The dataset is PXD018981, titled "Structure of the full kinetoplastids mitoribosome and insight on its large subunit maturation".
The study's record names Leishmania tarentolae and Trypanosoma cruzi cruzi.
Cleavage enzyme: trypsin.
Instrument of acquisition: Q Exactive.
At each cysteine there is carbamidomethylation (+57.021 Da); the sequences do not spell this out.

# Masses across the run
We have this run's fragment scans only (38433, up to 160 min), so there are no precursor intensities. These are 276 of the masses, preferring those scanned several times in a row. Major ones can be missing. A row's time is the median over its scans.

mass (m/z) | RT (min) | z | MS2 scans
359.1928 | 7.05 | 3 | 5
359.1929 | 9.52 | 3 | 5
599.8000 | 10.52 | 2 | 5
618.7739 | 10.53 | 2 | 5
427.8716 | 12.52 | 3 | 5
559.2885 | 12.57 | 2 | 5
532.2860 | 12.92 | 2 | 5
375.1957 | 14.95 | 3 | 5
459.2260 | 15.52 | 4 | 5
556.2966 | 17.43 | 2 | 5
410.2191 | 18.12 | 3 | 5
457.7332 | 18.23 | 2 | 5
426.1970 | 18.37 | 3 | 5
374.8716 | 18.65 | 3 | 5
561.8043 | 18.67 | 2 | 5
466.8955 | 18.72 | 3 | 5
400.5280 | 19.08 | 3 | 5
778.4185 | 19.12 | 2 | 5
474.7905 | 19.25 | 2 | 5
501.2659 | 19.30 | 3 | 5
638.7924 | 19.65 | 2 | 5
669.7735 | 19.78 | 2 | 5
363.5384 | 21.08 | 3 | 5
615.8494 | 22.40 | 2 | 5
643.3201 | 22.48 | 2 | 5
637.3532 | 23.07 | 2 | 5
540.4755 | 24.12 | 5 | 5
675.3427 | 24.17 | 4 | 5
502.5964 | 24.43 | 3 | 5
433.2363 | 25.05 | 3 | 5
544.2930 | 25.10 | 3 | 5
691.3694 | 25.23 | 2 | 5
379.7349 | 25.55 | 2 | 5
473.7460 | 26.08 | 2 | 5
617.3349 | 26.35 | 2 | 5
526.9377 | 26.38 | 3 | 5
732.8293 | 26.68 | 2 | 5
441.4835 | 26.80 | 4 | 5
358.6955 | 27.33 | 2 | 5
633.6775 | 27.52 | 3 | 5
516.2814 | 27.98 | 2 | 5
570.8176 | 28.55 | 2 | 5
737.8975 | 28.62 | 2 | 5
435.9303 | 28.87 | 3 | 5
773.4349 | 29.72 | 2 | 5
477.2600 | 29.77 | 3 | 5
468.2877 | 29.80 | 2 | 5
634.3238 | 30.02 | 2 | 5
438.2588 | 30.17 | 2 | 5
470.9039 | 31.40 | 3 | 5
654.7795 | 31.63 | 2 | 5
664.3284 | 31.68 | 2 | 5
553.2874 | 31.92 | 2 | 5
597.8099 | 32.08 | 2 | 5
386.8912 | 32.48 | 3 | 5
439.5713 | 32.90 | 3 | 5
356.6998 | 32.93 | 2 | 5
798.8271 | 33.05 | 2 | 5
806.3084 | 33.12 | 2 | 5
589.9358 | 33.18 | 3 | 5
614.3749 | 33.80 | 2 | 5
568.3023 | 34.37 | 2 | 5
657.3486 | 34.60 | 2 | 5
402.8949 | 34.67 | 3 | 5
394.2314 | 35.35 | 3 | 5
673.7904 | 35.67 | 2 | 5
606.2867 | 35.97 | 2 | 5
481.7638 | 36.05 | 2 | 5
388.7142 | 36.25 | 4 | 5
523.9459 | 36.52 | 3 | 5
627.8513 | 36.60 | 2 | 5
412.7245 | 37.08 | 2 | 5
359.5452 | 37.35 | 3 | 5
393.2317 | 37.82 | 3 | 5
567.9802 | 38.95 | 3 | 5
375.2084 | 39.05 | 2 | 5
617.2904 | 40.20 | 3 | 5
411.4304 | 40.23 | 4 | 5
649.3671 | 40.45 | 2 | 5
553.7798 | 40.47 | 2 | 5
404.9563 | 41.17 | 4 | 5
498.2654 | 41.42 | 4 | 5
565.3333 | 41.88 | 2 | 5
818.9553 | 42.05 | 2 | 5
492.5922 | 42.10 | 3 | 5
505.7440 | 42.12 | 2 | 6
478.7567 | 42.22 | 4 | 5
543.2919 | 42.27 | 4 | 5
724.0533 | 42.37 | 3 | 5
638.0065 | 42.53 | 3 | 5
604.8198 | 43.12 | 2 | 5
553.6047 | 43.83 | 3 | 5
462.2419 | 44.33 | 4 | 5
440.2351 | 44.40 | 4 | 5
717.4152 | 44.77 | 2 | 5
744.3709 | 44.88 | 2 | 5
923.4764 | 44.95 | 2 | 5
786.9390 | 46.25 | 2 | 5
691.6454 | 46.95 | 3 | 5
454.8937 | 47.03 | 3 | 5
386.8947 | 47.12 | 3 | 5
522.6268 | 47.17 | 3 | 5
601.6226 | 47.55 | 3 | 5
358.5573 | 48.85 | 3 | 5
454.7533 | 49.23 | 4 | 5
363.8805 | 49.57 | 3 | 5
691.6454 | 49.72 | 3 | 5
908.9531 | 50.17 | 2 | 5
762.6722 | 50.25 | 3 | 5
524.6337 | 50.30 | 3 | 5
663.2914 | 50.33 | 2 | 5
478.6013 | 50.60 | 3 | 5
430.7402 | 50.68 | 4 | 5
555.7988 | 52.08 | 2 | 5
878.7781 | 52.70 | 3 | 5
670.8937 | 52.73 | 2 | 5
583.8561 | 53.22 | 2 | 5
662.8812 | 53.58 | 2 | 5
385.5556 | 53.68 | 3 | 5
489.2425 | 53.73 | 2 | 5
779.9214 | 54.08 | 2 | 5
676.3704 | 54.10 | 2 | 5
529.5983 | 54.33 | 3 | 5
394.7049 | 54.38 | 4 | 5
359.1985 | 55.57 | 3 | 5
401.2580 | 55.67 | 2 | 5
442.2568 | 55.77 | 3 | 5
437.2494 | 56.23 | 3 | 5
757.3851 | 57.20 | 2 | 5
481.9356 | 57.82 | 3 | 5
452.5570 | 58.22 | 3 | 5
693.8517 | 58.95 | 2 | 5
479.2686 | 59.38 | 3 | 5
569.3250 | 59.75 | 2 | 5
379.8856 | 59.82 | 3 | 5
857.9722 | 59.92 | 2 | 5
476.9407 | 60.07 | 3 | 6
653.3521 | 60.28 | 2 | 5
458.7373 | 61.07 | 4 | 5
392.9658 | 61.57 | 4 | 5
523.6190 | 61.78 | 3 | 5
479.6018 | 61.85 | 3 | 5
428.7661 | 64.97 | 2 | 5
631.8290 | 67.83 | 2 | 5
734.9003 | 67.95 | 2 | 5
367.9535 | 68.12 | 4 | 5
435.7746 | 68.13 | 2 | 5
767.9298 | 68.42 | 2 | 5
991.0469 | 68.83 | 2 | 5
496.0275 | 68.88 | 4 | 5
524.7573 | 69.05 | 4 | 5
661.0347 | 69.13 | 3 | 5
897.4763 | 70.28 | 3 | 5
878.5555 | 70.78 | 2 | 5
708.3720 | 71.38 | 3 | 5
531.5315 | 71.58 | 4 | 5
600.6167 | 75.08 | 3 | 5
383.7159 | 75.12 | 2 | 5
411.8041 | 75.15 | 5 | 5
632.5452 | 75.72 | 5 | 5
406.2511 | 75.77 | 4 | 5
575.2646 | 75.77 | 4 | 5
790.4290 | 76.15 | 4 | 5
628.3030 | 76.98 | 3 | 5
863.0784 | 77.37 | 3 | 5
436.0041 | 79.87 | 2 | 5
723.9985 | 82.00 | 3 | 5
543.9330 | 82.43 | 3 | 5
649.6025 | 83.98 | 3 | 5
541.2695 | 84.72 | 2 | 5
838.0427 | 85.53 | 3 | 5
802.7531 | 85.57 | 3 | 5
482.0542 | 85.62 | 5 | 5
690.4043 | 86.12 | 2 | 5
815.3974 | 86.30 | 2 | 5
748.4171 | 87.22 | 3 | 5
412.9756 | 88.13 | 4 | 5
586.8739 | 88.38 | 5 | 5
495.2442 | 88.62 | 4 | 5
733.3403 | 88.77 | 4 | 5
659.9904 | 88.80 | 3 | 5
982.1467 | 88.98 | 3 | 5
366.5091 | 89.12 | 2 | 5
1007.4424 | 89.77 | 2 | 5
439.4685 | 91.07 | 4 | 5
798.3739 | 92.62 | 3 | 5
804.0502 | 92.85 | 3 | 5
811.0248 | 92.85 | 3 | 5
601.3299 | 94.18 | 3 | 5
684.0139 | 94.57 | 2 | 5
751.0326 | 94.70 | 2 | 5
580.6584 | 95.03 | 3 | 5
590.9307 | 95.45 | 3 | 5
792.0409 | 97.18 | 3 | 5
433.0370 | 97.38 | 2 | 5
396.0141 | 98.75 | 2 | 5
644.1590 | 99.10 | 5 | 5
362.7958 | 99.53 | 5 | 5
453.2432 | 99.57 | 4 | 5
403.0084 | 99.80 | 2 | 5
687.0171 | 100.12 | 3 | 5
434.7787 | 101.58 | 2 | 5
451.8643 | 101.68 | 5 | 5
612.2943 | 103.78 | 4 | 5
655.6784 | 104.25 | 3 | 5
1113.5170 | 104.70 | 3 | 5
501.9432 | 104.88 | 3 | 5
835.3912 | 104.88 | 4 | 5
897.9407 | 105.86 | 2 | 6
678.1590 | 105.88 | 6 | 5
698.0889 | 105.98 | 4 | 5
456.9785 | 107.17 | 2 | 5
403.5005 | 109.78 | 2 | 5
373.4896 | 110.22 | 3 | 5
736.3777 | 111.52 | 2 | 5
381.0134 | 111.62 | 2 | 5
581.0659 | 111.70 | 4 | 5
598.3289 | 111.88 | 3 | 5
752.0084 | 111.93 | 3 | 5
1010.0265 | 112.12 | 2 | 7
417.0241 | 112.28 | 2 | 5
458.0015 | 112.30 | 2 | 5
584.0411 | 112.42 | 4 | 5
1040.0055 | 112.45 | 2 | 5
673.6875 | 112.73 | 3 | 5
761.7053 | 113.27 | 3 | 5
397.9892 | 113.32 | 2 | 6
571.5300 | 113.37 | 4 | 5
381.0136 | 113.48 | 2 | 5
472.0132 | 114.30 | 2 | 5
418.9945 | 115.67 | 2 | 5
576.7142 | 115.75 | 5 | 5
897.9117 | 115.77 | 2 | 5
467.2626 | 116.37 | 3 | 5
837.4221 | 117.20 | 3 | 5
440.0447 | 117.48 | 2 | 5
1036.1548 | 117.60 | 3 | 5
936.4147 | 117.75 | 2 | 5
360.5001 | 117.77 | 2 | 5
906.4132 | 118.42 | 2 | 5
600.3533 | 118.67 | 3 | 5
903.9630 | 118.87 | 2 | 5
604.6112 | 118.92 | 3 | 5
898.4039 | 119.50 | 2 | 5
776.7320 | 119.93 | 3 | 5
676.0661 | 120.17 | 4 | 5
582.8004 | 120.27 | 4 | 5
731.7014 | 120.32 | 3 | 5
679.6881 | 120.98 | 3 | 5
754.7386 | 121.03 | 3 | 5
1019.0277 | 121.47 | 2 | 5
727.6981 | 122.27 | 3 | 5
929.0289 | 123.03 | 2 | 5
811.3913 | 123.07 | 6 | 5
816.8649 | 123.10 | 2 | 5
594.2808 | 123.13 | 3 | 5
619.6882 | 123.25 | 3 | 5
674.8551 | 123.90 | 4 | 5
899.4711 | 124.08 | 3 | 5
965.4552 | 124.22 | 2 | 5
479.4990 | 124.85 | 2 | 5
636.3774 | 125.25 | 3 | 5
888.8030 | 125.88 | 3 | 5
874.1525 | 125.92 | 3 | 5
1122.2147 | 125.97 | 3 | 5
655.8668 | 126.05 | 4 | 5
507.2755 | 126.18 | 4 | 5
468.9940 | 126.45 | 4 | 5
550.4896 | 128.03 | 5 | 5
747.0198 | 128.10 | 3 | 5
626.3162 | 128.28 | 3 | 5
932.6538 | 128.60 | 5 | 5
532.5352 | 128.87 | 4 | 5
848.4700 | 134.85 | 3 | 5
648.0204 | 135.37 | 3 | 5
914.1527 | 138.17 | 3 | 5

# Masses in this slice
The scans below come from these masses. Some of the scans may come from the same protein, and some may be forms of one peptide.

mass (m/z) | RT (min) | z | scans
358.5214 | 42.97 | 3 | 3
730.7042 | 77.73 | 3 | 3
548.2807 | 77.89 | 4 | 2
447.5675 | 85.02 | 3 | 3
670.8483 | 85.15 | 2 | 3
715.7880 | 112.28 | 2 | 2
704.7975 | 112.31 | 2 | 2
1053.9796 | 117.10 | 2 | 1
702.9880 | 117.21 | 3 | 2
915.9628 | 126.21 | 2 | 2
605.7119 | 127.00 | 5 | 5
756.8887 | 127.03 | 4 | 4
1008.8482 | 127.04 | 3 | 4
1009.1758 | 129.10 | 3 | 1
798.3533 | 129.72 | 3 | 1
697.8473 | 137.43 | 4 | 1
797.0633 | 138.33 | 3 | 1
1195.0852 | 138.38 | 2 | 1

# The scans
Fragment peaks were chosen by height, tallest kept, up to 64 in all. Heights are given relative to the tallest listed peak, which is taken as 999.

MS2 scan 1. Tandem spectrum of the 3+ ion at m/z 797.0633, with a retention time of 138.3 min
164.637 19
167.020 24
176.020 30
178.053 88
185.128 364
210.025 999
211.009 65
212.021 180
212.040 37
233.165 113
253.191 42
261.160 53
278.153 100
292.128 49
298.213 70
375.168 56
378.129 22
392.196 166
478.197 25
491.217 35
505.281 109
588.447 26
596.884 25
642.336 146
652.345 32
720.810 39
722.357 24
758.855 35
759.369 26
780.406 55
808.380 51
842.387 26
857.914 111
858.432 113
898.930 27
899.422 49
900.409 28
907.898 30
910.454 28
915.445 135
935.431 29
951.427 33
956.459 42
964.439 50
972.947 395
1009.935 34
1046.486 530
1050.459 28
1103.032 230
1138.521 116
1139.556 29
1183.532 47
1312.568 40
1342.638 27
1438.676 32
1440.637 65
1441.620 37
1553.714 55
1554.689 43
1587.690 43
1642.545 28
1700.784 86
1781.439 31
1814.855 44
Peak assignments: 185.128 = b2+, 233.165 = IF-CO internal, 261.160 = IF internal, 278.153 = y2+, 298.213 = b3+, 375.168 = y3-NH3+, 378.129 = FDD internal, 392.196 = y3+, 505.281 = y4+, 652.345 = y5+, 758.855 = y12++, 759.369 = y19+++, 780.406 = y6+, 808.380 = y13++, 857.914 = y14++, 915.445 = y15++, 964.439 = y16-NH3++, 972.947 = y16++, 1046.486 = y17++, 1103.032 = y18++
Top hit: LAIFDDVVRSCGFEQFLNMK, confident, 99%
From: a variant or close relative of Transketolase-like pyrimidine-binding domain-containing protein (ECC02_003655, A0A7J6YAD1, Trypanosoma cruzi)

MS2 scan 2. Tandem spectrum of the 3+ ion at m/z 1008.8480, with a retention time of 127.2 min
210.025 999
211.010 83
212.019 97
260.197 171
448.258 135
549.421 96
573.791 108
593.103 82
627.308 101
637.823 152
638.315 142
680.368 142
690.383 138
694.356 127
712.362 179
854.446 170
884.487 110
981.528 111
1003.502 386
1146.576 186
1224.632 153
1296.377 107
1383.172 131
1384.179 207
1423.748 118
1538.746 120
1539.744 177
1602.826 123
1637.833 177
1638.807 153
Peak assignments: 260.197 = y2+, 448.258 = y4+, 573.791 = b9++, 637.823 = b10++, 690.383 = y6+, 694.356 = b11++, 712.362 = y12++, 884.487 = b7+, 981.528 = y8+, 1146.576 = b9+, 1224.632 = y10+, 1383.172 = b23++, 1423.748 = y12+, 1538.746 = y13+, 1539.744 = y13+ isotope, 1637.833 = y14+
Top hit: TIRKPCQFDQIVDAQNEKYIEGMLK, fairly confident, 90%
From: Transketolase-like pyrimidine-binding domain-containing protein (ECC02_003655, A0A7J6YAD1, Trypanosoma cruzi)

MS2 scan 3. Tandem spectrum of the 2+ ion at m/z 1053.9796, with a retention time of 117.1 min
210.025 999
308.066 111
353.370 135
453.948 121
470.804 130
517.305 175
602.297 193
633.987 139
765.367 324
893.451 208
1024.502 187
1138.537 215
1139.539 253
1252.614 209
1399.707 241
Peak assignments: 602.297 = y5+, 765.367 = y6+, 893.451 = y7+, 1024.502 = y8+, 1138.537 = y9+, 1139.539 = y9+ isotope
Top hit: SCGFEQFLNMKYGNQQR, fairly confident, 90%
From: a variant or close relative of Transketolase-like pyrimidine-binding domain-containing protein (ECC02_003655, A0A7J6YAD1, Trypanosoma cruzi)

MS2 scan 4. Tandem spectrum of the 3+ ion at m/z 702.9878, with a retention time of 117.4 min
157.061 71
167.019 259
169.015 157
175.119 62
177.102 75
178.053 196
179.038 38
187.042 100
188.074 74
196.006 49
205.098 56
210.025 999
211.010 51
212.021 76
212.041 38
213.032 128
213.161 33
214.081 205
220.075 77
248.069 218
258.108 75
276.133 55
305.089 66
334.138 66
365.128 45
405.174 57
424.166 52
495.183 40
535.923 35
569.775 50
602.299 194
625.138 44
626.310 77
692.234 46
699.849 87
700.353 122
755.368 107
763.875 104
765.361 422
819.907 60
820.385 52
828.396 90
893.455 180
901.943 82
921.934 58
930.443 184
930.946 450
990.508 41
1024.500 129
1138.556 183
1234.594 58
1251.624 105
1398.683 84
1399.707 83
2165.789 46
Same neutral mass as scan 3, at another charge and at about the same time. Recurring here: that scan's y5+, y6+, y7+, y8+ and y9+.
Peak assignments: 175.119 = y1+, 177.102 = GF-CO internal, 205.098 = GF internal, 220.075 = a2+, 248.069 = b2+, 258.108 = EQ internal, 276.133 = QF internal, 305.089 = b3+, 334.138 = GFE internal, 365.128 = CGF internal, 405.174 = FEQ internal, 569.775 = y9++, 602.299 = y5+, 626.310 = y10++, 692.234 = b6-NH3+, 699.849 = y11++, 700.353 = y11++ isotope, 755.368 = y12-NH3++, 763.875 = y12++, 765.361 = y6+, 828.396 = y13++, 893.455 = y7+, 901.943 = y14++, 921.934 = y15-NH3++, 930.443 = y15++, 1024.500 = y8+, 1138.556 = y9+, 1234.594 = y10-NH3+, 1251.624 = y10+, 1398.683 = y11+
Top hit: SCGFEQFLNMKYGNQQR, confident, 99%
From: a variant or close relative of Transketolase-like pyrimidine-binding domain-containing protein (ECC02_003655, A0A7J6YAD1, Trypanosoma cruzi)

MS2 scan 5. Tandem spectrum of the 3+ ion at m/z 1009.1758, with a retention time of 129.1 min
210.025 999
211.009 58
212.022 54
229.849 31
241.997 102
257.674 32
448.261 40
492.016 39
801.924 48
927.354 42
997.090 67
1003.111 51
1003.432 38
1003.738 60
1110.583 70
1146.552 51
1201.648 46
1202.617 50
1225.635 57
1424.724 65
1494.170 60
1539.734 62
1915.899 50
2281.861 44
Compared with scan 2, this peptide measures about 0.98 Da heavier. The peaks in common include that scan's b9+ and y4+. Moved by the same mass: scan 2's y10+ to 1225.635, y12+ to 1424.724, y13+ to 1539.734.
Peak assignments: 448.261 = y4+, 1110.583 = y9+, 1146.552 = b9+, 1225.635 = y10+, 1424.724 = y12+, 1539.734 = y13+, 1915.899 = b16+
Top hit: TIRKPCQFDQIVDAQN(+0.98)EKYIEGMLK, leaning, 80%; TIRKPCQFDQIVDAQ(+0.98)NEKYIEGMLK, doubtful, 5%; other, doubtful, 15%
These differ only in where the modification sits.
From: Transketolase-like pyrimidine-binding domain-containing protein (ECC02_003655, A0A7J6YAD1, Trypanosoma cruzi)

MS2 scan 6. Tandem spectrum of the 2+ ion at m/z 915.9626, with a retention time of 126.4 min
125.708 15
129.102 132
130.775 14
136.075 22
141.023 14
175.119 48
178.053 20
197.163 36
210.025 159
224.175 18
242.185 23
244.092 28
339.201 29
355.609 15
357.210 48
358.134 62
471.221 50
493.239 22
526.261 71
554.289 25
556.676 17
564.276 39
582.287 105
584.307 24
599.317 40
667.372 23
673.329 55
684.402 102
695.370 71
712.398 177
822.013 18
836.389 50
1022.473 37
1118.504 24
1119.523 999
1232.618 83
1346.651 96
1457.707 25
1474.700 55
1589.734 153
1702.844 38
Peak assignments: 136.075 = Imm-Y, 175.119 = y1+, 224.175 = b2-H2O+, 242.185 = b2+, 244.092 = DQ internal, 339.201 = b3-H2O+, 357.210 = b3+, 358.134 = DQN internal, 471.221 = LDQN internal, 526.261 = y4+, 582.287 = b5-NH3+, 599.317 = b5+, 673.329 = y5+, 684.402 = a6+, 695.370 = b6-NH3+, 712.398 = b6+, 836.389 = y6+, 1022.473 = y7+, 1119.523 = y8+, 1232.618 = y9+, 1346.651 = y10+, 1474.700 = y11+, 1589.734 = y12+
Top hit: KLDQNIPWYFSTYR, confident, 99%
From: Uncharacterized protein (C3747_104g17, A0A2V2WFY8, Trypanosoma cruzi)

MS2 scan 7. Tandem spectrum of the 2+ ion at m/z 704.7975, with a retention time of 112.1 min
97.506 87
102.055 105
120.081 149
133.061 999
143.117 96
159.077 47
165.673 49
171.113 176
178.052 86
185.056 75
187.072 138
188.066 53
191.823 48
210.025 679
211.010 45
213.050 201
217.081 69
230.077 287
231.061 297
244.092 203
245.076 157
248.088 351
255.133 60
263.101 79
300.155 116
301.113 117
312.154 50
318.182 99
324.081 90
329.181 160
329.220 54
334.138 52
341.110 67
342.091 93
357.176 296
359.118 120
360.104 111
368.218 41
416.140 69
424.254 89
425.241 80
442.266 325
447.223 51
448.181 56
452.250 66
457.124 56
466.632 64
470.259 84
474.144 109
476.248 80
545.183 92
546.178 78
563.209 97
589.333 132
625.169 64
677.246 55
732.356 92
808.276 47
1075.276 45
Peak assignments: 102.055 = Imm-E, 120.081 = Imm-F, 133.061 = y1+, 143.117 = a2+, 159.077 = GE-CO internal, 171.113 = b2+, 187.072 = GE internal, 217.081 = DE-CO internal, 230.077 = y2-H2O+, 231.061 = y2-NH3+, 244.092 = GEG internal, 245.076 = DE internal, 248.088 = y2+, 263.101 = FD internal, 300.155 = b3+, 301.113 = DAN internal, 318.182 = GIF internal, 329.181 = a4+, 334.138 = FDA internal, 357.176 = b4+, 359.118 = y3-H2O+, 360.104 = y3-NH3+, 416.140 = DAND internal, 442.266 = a5+, 447.223 = EGIF internal, 448.181 = FDAN internal, 452.250 = b5-H2O+, 470.259 = b5+, 474.144 = y4-H2O+, 732.356 = b7+
Top hit: LGEGIFDANDEDN, confident, 99%
From: Uncharacterized protein (C3747_104g17, A0A2V2WFY8, Trypanosoma cruzi)

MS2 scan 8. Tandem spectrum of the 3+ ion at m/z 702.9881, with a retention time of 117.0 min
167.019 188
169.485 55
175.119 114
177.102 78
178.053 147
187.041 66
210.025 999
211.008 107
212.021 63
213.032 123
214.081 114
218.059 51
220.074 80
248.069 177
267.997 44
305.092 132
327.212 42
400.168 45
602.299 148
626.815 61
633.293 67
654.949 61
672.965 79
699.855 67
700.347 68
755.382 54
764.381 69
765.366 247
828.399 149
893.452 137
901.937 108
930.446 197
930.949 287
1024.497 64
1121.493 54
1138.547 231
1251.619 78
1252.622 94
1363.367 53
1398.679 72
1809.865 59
The same precursor as scan 4 and at about the same time. Recurring here: that scan's y8+, y9+, y10+, y11+, y11++, y13++, y14++ and y15++.
Peak assignments: 175.119 = y1+, 220.074 = a2+, 248.069 = b2+, 305.092 = b3+, 602.299 = y5+, 699.855 = y11++, 765.366 = y6+, 828.399 = y13++, 893.452 = y7+, 901.937 = y14++, 930.446 = y15++, 930.949 = y15++ isotope, 1024.497 = y8+, 1138.547 = y9+, 1251.619 = y10+, 1252.622 = y10+ isotope, 1398.679 = y11+
Top hit: SCGFEQFLNMKYGNQQR, confident, 99%
From: a variant or close relative of Transketolase-like pyrimidine-binding domain-containing protein (ECC02_003655, A0A7J6YAD1, Trypanosoma cruzi)

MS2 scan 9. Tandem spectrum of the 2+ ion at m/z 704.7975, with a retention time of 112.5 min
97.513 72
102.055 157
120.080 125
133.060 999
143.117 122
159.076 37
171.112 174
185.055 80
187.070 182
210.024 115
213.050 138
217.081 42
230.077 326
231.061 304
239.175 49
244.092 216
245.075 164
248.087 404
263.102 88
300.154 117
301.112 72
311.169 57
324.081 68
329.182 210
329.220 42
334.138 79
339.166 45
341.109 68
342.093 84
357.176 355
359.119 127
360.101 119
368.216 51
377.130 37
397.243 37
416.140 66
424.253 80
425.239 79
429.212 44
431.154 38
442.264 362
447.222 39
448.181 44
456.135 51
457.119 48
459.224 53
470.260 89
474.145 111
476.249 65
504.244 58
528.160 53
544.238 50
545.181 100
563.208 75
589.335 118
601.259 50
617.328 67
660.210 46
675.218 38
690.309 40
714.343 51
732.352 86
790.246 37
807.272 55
Same precursor as scan 7 and at about the same time. The peaks in common include scan 7's b2+, b3+, b4+, b5+, b7+, y1+ and y2+.
Peak assignments: 102.055 = Imm-E, 120.080 = Imm-F, 133.060 = y1+, 143.117 = a2+, 159.076 = GE-CO internal, 171.112 = b2+, 187.070 = GE internal, 217.081 = DE-CO internal, 230.077 = y2-H2O+, 231.061 = y2-NH3+, 244.092 = GEG internal, 245.075 = DE internal, 248.087 = y2+, 263.102 = FD internal, 300.154 = b3+, 301.112 = DAN internal, 329.182 = a4+, 334.138 = FDA internal, 339.166 = b4-H2O+, 357.176 = b4+, 359.119 = y3-H2O+, 360.101 = y3-NH3+, 377.130 = y3+, 416.140 = DAND internal, 442.264 = a5+, 447.222 = EGIF internal, 448.181 = FDAN internal, 470.260 = b5+, 474.145 = y4-H2O+, 589.335 = a6+, 617.328 = b6+, 660.210 = y6-NH3+, 714.343 = b7-H2O+, 732.352 = b7+
Top hit: LGEGIFDANDEDN, confident, 99%
From: Uncharacterized protein (C3747_104g17, A0A2V2WFY8, Trypanosoma cruzi)

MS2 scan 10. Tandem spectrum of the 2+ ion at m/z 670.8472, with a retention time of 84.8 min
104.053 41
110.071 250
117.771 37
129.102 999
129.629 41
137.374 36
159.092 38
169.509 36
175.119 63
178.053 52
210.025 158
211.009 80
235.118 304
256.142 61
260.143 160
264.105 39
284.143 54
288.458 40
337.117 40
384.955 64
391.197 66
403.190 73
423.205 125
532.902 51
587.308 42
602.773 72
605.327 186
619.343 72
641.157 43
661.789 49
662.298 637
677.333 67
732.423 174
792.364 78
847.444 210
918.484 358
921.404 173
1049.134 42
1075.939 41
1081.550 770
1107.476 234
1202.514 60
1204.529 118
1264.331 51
Peak assignments: 104.053 = Imm-M, 175.119 = y1+, 260.143 = b2+, 423.205 = b3+, 605.327 = y10++, 619.343 = y5+, 732.423 = y6+, 847.444 = y7+, 918.484 = y8+, 1081.550 = y9+
Top hit: MKYADLELTTR, confident, 99%
From: Uncharacterized protein (C3747_104g17, A0A2V2WFY8, Trypanosoma cruzi)

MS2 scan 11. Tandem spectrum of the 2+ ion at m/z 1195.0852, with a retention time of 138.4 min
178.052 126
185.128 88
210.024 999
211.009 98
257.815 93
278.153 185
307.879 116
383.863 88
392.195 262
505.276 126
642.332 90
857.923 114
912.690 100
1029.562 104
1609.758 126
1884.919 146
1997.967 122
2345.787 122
Same neutral mass as scan 1, in a different charge state and at about the same time. Shared peaks include scan 1's b2+, y2+, y3+, y4+ and y14++.
Peak assignments: 185.128 = b2+, 278.153 = y2+, 392.195 = y3+, 505.276 = y4+, 857.923 = y14++, 1029.562 = b9+, 1609.758 = b14+, 1884.919 = b16+, 1997.967 = b17+
Top hit: LAIFDDVVRSCGFEQFLNMK, fairly confident, 90%
From: a variant or close relative of Transketolase-like pyrimidine-binding domain-containing protein (ECC02_003655, A0A7J6YAD1, Trypanosoma cruzi)

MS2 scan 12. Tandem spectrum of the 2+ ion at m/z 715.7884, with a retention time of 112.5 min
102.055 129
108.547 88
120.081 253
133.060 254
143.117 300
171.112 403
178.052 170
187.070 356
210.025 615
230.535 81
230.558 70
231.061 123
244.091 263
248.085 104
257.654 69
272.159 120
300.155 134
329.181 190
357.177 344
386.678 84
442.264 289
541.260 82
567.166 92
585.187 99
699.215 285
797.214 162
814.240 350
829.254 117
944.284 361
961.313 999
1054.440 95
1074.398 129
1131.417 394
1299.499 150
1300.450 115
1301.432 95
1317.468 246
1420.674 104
Against scan 7, the neutral mass is about 21.98 Da heavier. Shared peaks include scan 7's b2+, b3+, b4+, y1+ and y2+.
Peak assignments: 102.055 = Imm-E, 120.081 = Imm-F, 133.060 = y1+, 143.117 = a2+, 171.112 = b2+, 187.070 = GE internal, 231.061 = y2-NH3+, 244.091 = GEG internal, 248.085 = y2+, 272.159 = a3+, 300.155 = b3+, 329.181 = a4+, 357.177 = b4+, 699.215 = y6+, 797.214 = y7-NH3+, 814.240 = y7+, 944.284 = y8-NH3+, 961.313 = y8+, 1054.440 = b10+, 1074.398 = y9+, 1131.417 = y10+, 1300.450 = y12-NH3+, 1317.468 = y12+
Top hit: LGEGIFDANDEDN and a sodium ion in place of a proton (+21.982 Da), position not fixed by the fragments, fairly confident, 90%
From: Uncharacterized protein (C3747_104g17, A0A2V2WFY8, Trypanosoma cruzi)

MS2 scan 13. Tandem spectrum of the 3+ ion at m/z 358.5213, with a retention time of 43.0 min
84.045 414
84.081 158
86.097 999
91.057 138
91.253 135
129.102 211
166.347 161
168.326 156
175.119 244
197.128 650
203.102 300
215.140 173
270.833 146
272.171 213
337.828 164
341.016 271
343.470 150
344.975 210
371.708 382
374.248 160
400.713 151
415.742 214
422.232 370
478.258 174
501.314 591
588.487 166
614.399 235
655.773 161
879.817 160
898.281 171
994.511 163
Peak assignments: -
Top hit: no peptide assigned

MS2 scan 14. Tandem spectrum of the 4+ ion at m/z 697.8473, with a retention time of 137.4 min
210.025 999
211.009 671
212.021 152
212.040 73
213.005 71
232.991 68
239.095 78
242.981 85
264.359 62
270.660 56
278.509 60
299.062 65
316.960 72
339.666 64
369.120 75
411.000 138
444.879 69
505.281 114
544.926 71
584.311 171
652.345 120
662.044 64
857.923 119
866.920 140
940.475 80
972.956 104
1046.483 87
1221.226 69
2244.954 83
Against scan 1, this peptide measures about 399.19 Da heavier. Recurring here: that scan's y4+, y5+, y14++, y16++ and y17++. Moved by the same mass: that scan's b2+ to 584.311 (b5+ here).
Peak assignments: 505.281 = y4+, 584.311 = b5+, 652.345 = y5+, 857.923 = y14++, 866.920 = b15++, 940.475 = b16++, 972.956 = y16++, 1046.483 = y17++
Top hit: QDRLAIFDDVVRSCGFEQFLNMK, fairly confident, 90%
From: a variant or close relative of Transketolase-like pyrimidine-binding domain-containing protein (ECC02_003655, A0A7J6YAD1, Trypanosoma cruzi)

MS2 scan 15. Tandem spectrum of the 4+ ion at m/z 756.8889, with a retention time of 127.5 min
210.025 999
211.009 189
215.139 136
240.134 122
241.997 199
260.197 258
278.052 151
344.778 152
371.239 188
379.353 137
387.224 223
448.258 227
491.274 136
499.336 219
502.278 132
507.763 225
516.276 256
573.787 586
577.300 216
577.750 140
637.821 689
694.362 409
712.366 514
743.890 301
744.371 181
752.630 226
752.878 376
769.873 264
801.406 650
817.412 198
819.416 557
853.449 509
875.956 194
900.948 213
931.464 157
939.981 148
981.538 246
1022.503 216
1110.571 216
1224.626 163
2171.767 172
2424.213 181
Same neutral mass as scan 2, at another charge and at about the same time. The peaks in common include that scan's b9++, b10++, b11++, y2+, y4+, y8+, y10+ and y12++.
Peak assignments: 215.139 = b2+, 260.197 = y2+, 371.239 = b3+, 448.258 = y4+, 491.274 = y8++, 499.336 = b4+, 507.763 = b8-NH3++, 516.276 = b8++, 573.787 = b9++, 577.300 = y5+, 637.821 = b10++, 694.362 = b11++, 712.366 = y12++, 743.890 = b12++, 752.630 = precursor-NH3++++, 752.878 = precursor-NH3++++ isotope, 769.873 = y13++, 801.406 = b13++, 819.416 = y14++, 853.449 = y7+, 875.956 = y15++, 900.948 = b15++, 931.464 = y16-NH3++, 939.981 = y16++, 981.538 = y8+, 1022.503 = b17++, 1110.571 = y9+, 1224.626 = y10+
Top hit: TIRKPCQFDQIVDAQNEKYIEGMLK, confident, 99%
From: Transketolase-like pyrimidine-binding domain-containing protein (ECC02_003655, A0A7J6YAD1, Trypanosoma cruzi)

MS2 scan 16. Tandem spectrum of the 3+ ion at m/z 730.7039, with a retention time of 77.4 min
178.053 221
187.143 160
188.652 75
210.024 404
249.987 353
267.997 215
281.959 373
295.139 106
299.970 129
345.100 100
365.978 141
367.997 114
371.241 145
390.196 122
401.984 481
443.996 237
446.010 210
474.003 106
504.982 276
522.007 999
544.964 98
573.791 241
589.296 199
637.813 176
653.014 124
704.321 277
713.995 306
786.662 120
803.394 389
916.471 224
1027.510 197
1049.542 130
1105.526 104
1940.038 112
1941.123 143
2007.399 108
Relative to scan 2, the neutral mass is about 834.43 Da lighter. Shared peaks include that scan's b9++ and b10++. Moved by the same mass: that scan's y10+ to 390.196 (y3+ here), y13+ to 704.321 (y6+ here), y14+ to 803.394 (y7+ here).
Peak assignments: 187.143 = a2+, 371.241 = b3+, 390.196 = y3+, 573.791 = b9++, 589.296 = y5+, 637.813 = b10++, 704.321 = y6+, 803.394 = y7+, 916.471 = y8+, 1027.510 = y9-NH3+
Top hit: TIRKPCQFDQIVDAQNEK, fairly confident, 90%
From: Transketolase-like pyrimidine-binding domain-containing protein (ECC02_003655, A0A7J6YAD1, Trypanosoma cruzi)

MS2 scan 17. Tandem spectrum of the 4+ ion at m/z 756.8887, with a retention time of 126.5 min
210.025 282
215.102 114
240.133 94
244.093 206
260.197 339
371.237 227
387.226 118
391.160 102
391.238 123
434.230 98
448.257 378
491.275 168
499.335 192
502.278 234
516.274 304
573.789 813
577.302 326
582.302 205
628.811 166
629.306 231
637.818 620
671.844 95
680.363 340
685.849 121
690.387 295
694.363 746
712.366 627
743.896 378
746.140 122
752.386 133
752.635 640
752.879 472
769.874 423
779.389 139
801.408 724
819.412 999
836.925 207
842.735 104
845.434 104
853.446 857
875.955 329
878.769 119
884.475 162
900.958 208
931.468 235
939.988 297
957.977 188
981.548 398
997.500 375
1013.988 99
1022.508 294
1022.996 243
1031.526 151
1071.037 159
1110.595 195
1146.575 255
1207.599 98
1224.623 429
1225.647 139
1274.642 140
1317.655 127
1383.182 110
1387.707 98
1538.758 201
Same precursor as scan 15. Shared peaks include scan 15's y8++, y9+, y10+, y12++, y13++, y14++, y15++ and y16++.
Peak assignments: 215.102 = VD internal, 244.093 = DQ internal, 260.197 = y2+, 371.237 = b3+, 391.160 = QFD internal, 391.238 = y3+, 434.230 = b7-NH3++, 448.257 = y4+, 491.275 = y8++, 499.335 = b4+, 516.274 = b8++, 573.789 = b9++, 577.302 = y5+, 628.811 = b10-H2O++, 629.306 = b10-NH3++, 637.818 = b10++, 685.849 = b11-NH3++, 690.387 = y6+, 694.363 = b11++, 712.366 = y12++, 743.896 = b12++, 752.386 = precursor-H2O++++, 752.635 = precursor-NH3++++, 752.879 = precursor-NH3++++ isotope, 769.874 = y13++, 801.408 = b13++, 819.412 = y14++, 836.925 = b14++, 842.735 = y21+++, 853.446 = y7+, 875.955 = y15++, 878.769 = b22+++, 884.475 = b7+, 900.958 = b15++, 931.468 = y16-NH3++, 939.988 = y16++, 957.977 = b16++, 981.548 = y8+, 997.500 = y17++, 1013.988 = b17-NH3++, 1022.508 = b17++, 1071.037 = y18++, 1110.595 = y9+, 1146.575 = b9+, 1207.599 = y10-NH3+, 1224.623 = y10+, 1274.642 = b10+, 1317.655 = b22++, 1383.182 = b23++, 1387.707 = b11+, 1538.758 = y13+
Top hit: TIRKPCQFDQIVDAQNEKYIEGMLK, confident, 99%
From: Transketolase-like pyrimidine-binding domain-containing protein (ECC02_003655, A0A7J6YAD1, Trypanosoma cruzi)

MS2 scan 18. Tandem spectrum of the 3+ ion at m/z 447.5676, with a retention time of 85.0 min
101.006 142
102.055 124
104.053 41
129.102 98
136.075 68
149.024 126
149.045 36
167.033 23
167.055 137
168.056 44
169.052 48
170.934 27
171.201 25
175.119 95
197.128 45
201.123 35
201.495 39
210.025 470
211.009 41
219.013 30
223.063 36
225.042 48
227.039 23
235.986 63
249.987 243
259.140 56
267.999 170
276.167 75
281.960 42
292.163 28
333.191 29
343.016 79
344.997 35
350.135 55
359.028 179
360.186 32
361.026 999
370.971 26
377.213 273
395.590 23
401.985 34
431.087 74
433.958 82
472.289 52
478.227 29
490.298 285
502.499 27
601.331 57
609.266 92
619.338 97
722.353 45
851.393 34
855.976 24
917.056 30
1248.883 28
Peak assignments: 102.055 = Imm-E, 104.053 = Imm-M, 136.075 = Imm-Y, 175.119 = y1+, 259.140 = y2-NH3+, 276.167 = y2+, 350.135 = YAD internal, 360.186 = y3-NH3+, 377.213 = y3+, 472.289 = y4-H2O+, 478.227 = KYAD internal, 490.298 = y4+, 601.331 = y5-H2O+, 609.266 = b5+, 619.338 = y5+, 722.353 = b6+, 851.393 = b7+
Top hit: MKYADLELTTR, confident, 99%
From: Uncharacterized protein (C3747_104g17, A0A2V2WFY8, Trypanosoma cruzi)

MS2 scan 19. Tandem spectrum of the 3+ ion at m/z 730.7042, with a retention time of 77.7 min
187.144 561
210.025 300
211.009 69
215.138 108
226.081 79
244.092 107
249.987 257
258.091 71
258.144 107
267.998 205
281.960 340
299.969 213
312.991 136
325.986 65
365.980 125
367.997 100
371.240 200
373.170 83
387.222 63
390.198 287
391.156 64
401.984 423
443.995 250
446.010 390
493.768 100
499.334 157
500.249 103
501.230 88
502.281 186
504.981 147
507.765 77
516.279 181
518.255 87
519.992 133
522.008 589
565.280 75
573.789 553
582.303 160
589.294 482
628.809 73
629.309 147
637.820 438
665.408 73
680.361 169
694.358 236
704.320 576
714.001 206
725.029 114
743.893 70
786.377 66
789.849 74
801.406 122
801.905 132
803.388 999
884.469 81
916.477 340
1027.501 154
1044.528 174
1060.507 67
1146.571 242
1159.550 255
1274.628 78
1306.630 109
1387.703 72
The same precursor as scan 16 and at about the same time. Recurring here: that scan's b3+, b9++, b10++, y3+, y5+, y6+, y7+ and y8+.
Peak assignments: 187.144 = a2+, 215.138 = b2+, 244.092 = DQ internal, 258.091 = PC internal, 258.144 = y2-H2O+, 371.240 = b3+, 373.170 = y3-NH3+, 390.198 = y3+, 499.334 = b4+, 500.249 = y4-H2O+, 501.230 = y4-NH3+, 507.765 = b8-NH3++, 516.279 = b8++, 518.255 = y4+, 565.280 = b9-NH3++, 573.789 = b9++, 589.294 = y5+, 628.809 = b10-H2O++, 629.309 = b10-NH3++, 637.820 = b10++, 694.358 = b11++, 704.320 = y6+, 725.029 = precursor-NH3+++, 743.893 = b12++, 801.406 = b13++, 801.905 = b13++ isotope, 803.388 = y7+, 884.469 = b7+, 916.477 = y8+, 1027.501 = y9-NH3+, 1044.528 = y9+, 1146.571 = b9+, 1159.550 = y10+, 1274.628 = b10+, 1306.630 = y11+, 1387.703 = b11+
Top hit: TIRKPCQFDQIVDAQNEK, confident, 99%
From: Transketolase-like pyrimidine-binding domain-containing protein (ECC02_003655, A0A7J6YAD1, Trypanosoma cruzi)

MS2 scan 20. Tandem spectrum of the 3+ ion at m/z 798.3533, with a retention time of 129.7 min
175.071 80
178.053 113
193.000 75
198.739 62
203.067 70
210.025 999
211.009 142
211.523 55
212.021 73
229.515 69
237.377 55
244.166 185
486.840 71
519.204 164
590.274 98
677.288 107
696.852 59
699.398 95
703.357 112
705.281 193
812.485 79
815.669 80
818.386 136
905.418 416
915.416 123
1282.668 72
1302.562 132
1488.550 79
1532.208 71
Peak assignments: 519.204 = b4+, 590.274 = y5+, 677.288 = a5+, 703.357 = y6+, 705.281 = b5+, 818.386 = y7+, 905.418 = y8+, 915.416 = b7+, 1302.562 = b11+
Top hit: SMYHWPITGDNWSDLNEAEK, fairly confident, 90%
From: Uncharacterized protein (C3747_104g17, A0A2V2WFY8, Trypanosoma cruzi)

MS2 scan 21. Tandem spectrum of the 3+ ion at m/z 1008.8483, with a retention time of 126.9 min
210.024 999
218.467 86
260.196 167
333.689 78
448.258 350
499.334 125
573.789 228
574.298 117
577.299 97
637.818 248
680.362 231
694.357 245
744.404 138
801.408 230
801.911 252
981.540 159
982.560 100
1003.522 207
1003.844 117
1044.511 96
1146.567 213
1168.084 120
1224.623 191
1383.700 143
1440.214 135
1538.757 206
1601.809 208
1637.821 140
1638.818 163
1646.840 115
Same precursor as scan 2 and at about the same time. Shared peaks include scan 2's b10++, b11++, y2+, y4+, y8+, y10+, y13+ and y14+.
Peak assignments: 260.196 = y2+, 448.258 = y4+, 499.334 = b4+, 573.789 = b9++, 577.299 = y5+, 637.818 = b10++, 694.357 = b11++, 801.408 = b13++, 801.911 = b13++ isotope, 981.540 = y8+, 1146.567 = b9+, 1168.084 = b19++, 1224.623 = y10+, 1538.757 = y13+, 1601.809 = b13+, 1637.821 = y14+, 1638.818 = y14+ isotope
Top hit: TIRKPCQFDQIVDAQNEKYIEGMLK, confident, 99%
From: Transketolase-like pyrimidine-binding domain-containing protein (ECC02_003655, A0A7J6YAD1, Trypanosoma cruzi)

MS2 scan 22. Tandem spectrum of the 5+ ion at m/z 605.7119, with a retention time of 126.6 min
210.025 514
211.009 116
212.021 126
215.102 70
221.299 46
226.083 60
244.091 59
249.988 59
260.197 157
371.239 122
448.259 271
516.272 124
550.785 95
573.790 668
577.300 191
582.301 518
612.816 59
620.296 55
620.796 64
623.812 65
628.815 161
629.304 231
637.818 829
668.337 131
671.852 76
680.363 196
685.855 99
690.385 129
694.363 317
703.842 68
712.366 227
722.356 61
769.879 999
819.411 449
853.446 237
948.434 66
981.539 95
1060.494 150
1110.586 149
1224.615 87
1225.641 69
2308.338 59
Same neutral mass as scan 21, in a different charge state and at about the same time. Recurring here: scan 21's b9++, b10++, b11++, y2+, y4+, y5+, y8+ and y10+.
Peak assignments: 215.102 = VD internal, 244.091 = DQ internal, 260.197 = y2+, 371.239 = b3+, 448.259 = y4+, 516.272 = b8++, 573.790 = b9++, 577.300 = y5+, 612.816 = y10++, 628.815 = b10-H2O++, 629.304 = b10-NH3++, 637.818 = b10++, 668.337 = y11-NH3++, 685.855 = b11-NH3++, 690.385 = y6+, 694.363 = b11++, 712.366 = y12++, 769.879 = y13++, 819.411 = y14++, 853.446 = y7+, 981.539 = y8+, 1110.586 = y9+, 1224.615 = y10+
Top hit: TIRKPCQFDQIVDAQNEKYIEGMLK, confident, 99%
From: Transketolase-like pyrimidine-binding domain-containing protein (ECC02_003655, A0A7J6YAD1, Trypanosoma cruzi)

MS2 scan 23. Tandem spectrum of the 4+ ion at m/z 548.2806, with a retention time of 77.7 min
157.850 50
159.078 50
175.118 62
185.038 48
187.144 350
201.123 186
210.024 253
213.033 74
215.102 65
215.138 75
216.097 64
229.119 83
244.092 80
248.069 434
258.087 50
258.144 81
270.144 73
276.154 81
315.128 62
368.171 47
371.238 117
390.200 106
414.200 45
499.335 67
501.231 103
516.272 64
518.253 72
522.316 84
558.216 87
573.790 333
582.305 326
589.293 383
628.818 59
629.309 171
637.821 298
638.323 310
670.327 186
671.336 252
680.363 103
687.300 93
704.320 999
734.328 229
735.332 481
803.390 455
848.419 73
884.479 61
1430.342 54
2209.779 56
The same neutral mass as scan 19, in a different charge state and at about the same time. The peaks in common include that scan's b8++, b9++, b10++, y3+, y4+, y5+, y6+ and y7+.
Peak assignments: 187.144 = a2+, 215.102 = VD internal, 215.138 = b2+, 216.097 = DQ-CO internal, 244.092 = DQ internal, 258.144 = y2-H2O+, 276.154 = y2+, 315.128 = DAQ internal, 371.238 = b3+, 390.200 = y3+, 414.200 = VDAQ internal, 499.335 = b4+, 501.231 = y4-NH3+, 516.272 = b8++, 518.253 = y4+, 573.790 = b9++, 589.293 = y5+, 628.818 = b10-H2O++, 629.309 = b10-NH3++, 637.821 = b10++, 638.323 = b10++ isotope, 687.300 = y6-NH3+, 704.320 = y6+, 803.390 = y7+, 884.479 = b7+
Top hit: TIRKPCQFDQIVDAQNEK, confident, 99%
From: Transketolase-like pyrimidine-binding domain-containing protein (ECC02_003655, A0A7J6YAD1, Trypanosoma cruzi)

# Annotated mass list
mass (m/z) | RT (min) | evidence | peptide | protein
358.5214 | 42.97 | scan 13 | not assigned | -
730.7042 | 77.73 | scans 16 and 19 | TIRKPCQFDQIVDAQNEK | Transketolase-like pyrimidine-binding domain-containing protein (A0A7J6YAD1)
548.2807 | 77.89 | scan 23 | TIRKPCQFDQIVDAQNEK | Transketolase-like pyrimidine-binding domain-containing protein (A0A7J6YAD1)
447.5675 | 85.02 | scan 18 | MKYADLELTTR | Uncharacterized protein (A0A2V2WFY8)
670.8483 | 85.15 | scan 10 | MKYADLELTTR | Uncharacterized protein (A0A2V2WFY8)
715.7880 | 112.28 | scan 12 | LGEGIFDANDEDN + a sodium ion in place of a proton (+21.982 Da) (site open) | Uncharacterized protein (A0A2V2WFY8)
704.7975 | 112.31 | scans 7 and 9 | LGEGIFDANDEDN | Uncharacterized protein (A0A2V2WFY8)
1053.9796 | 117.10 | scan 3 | SCGFEQFLNMKYGNQQR | a variant or close relative of Transketolase-like pyrimidine-binding domain-containing protein (A0A7J6YAD1)
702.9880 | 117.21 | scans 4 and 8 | SCGFEQFLNMKYGNQQR | a variant or close relative of Transketolase-like pyrimidine-binding domain-containing protein (A0A7J6YAD1)
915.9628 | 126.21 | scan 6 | KLDQNIPWYFSTYR | Uncharacterized protein (A0A2V2WFY8)
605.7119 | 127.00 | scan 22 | TIRKPCQFDQIVDAQNEKYIEGMLK | Transketolase-like pyrimidine-binding domain-containing protein (A0A7J6YAD1)
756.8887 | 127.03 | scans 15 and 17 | TIRKPCQFDQIVDAQNEKYIEGMLK | Transketolase-like pyrimidine-binding domain-containing protein (A0A7J6YAD1)
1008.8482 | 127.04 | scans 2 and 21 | TIRKPCQFDQIVDAQNEKYIEGMLK | Transketolase-like pyrimidine-binding domain-containing protein (A0A7J6YAD1)
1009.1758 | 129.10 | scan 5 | TIRKPCQFDQIVDAQN(+0.98)EKYIEGMLK (site uncertain) | Transketolase-like pyrimidine-binding domain-containing protein (A0A7J6YAD1)
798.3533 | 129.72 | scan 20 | SMYHWPITGDNWSDLNEAEK | Uncharacterized protein (A0A2V2WFY8)
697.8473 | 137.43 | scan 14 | QDRLAIFDDVVRSCGFEQFLNMK | a variant or close relative of Transketolase-like pyrimidine-binding domain-containing protein (A0A7J6YAD1)
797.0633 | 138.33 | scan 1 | LAIFDDVVRSCGFEQFLNMK | a variant or close relative of Transketolase-like pyrimidine-binding domain-containing protein (A0A7J6YAD1)
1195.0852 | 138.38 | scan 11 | LAIFDDVVRSCGFEQFLNMK | a variant or close relative of Transketolase-like pyrimidine-binding domain-containing protein (A0A7J6YAD1)

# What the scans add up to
- Scans 1, 2, 3, 4, 5, 8, 11, 14, 15, 16, 17, 19, 21, 22 and 23: 5 peptides of Transketolase-like pyrimidine-binding domain-containing protein (ECC02_003655, A0A7J6YAD1, Trypanosoma cruzi) or of its close relatives.
- Scans 6, 7, 9, 10, 12, 18 and 20: 4 peptides of Uncharacterized protein (C3747_104g17, A0A2V2WFY8, Trypanosoma cruzi). These scans cover residues 10-20, 35-68 and 83-95 of its 95 residues.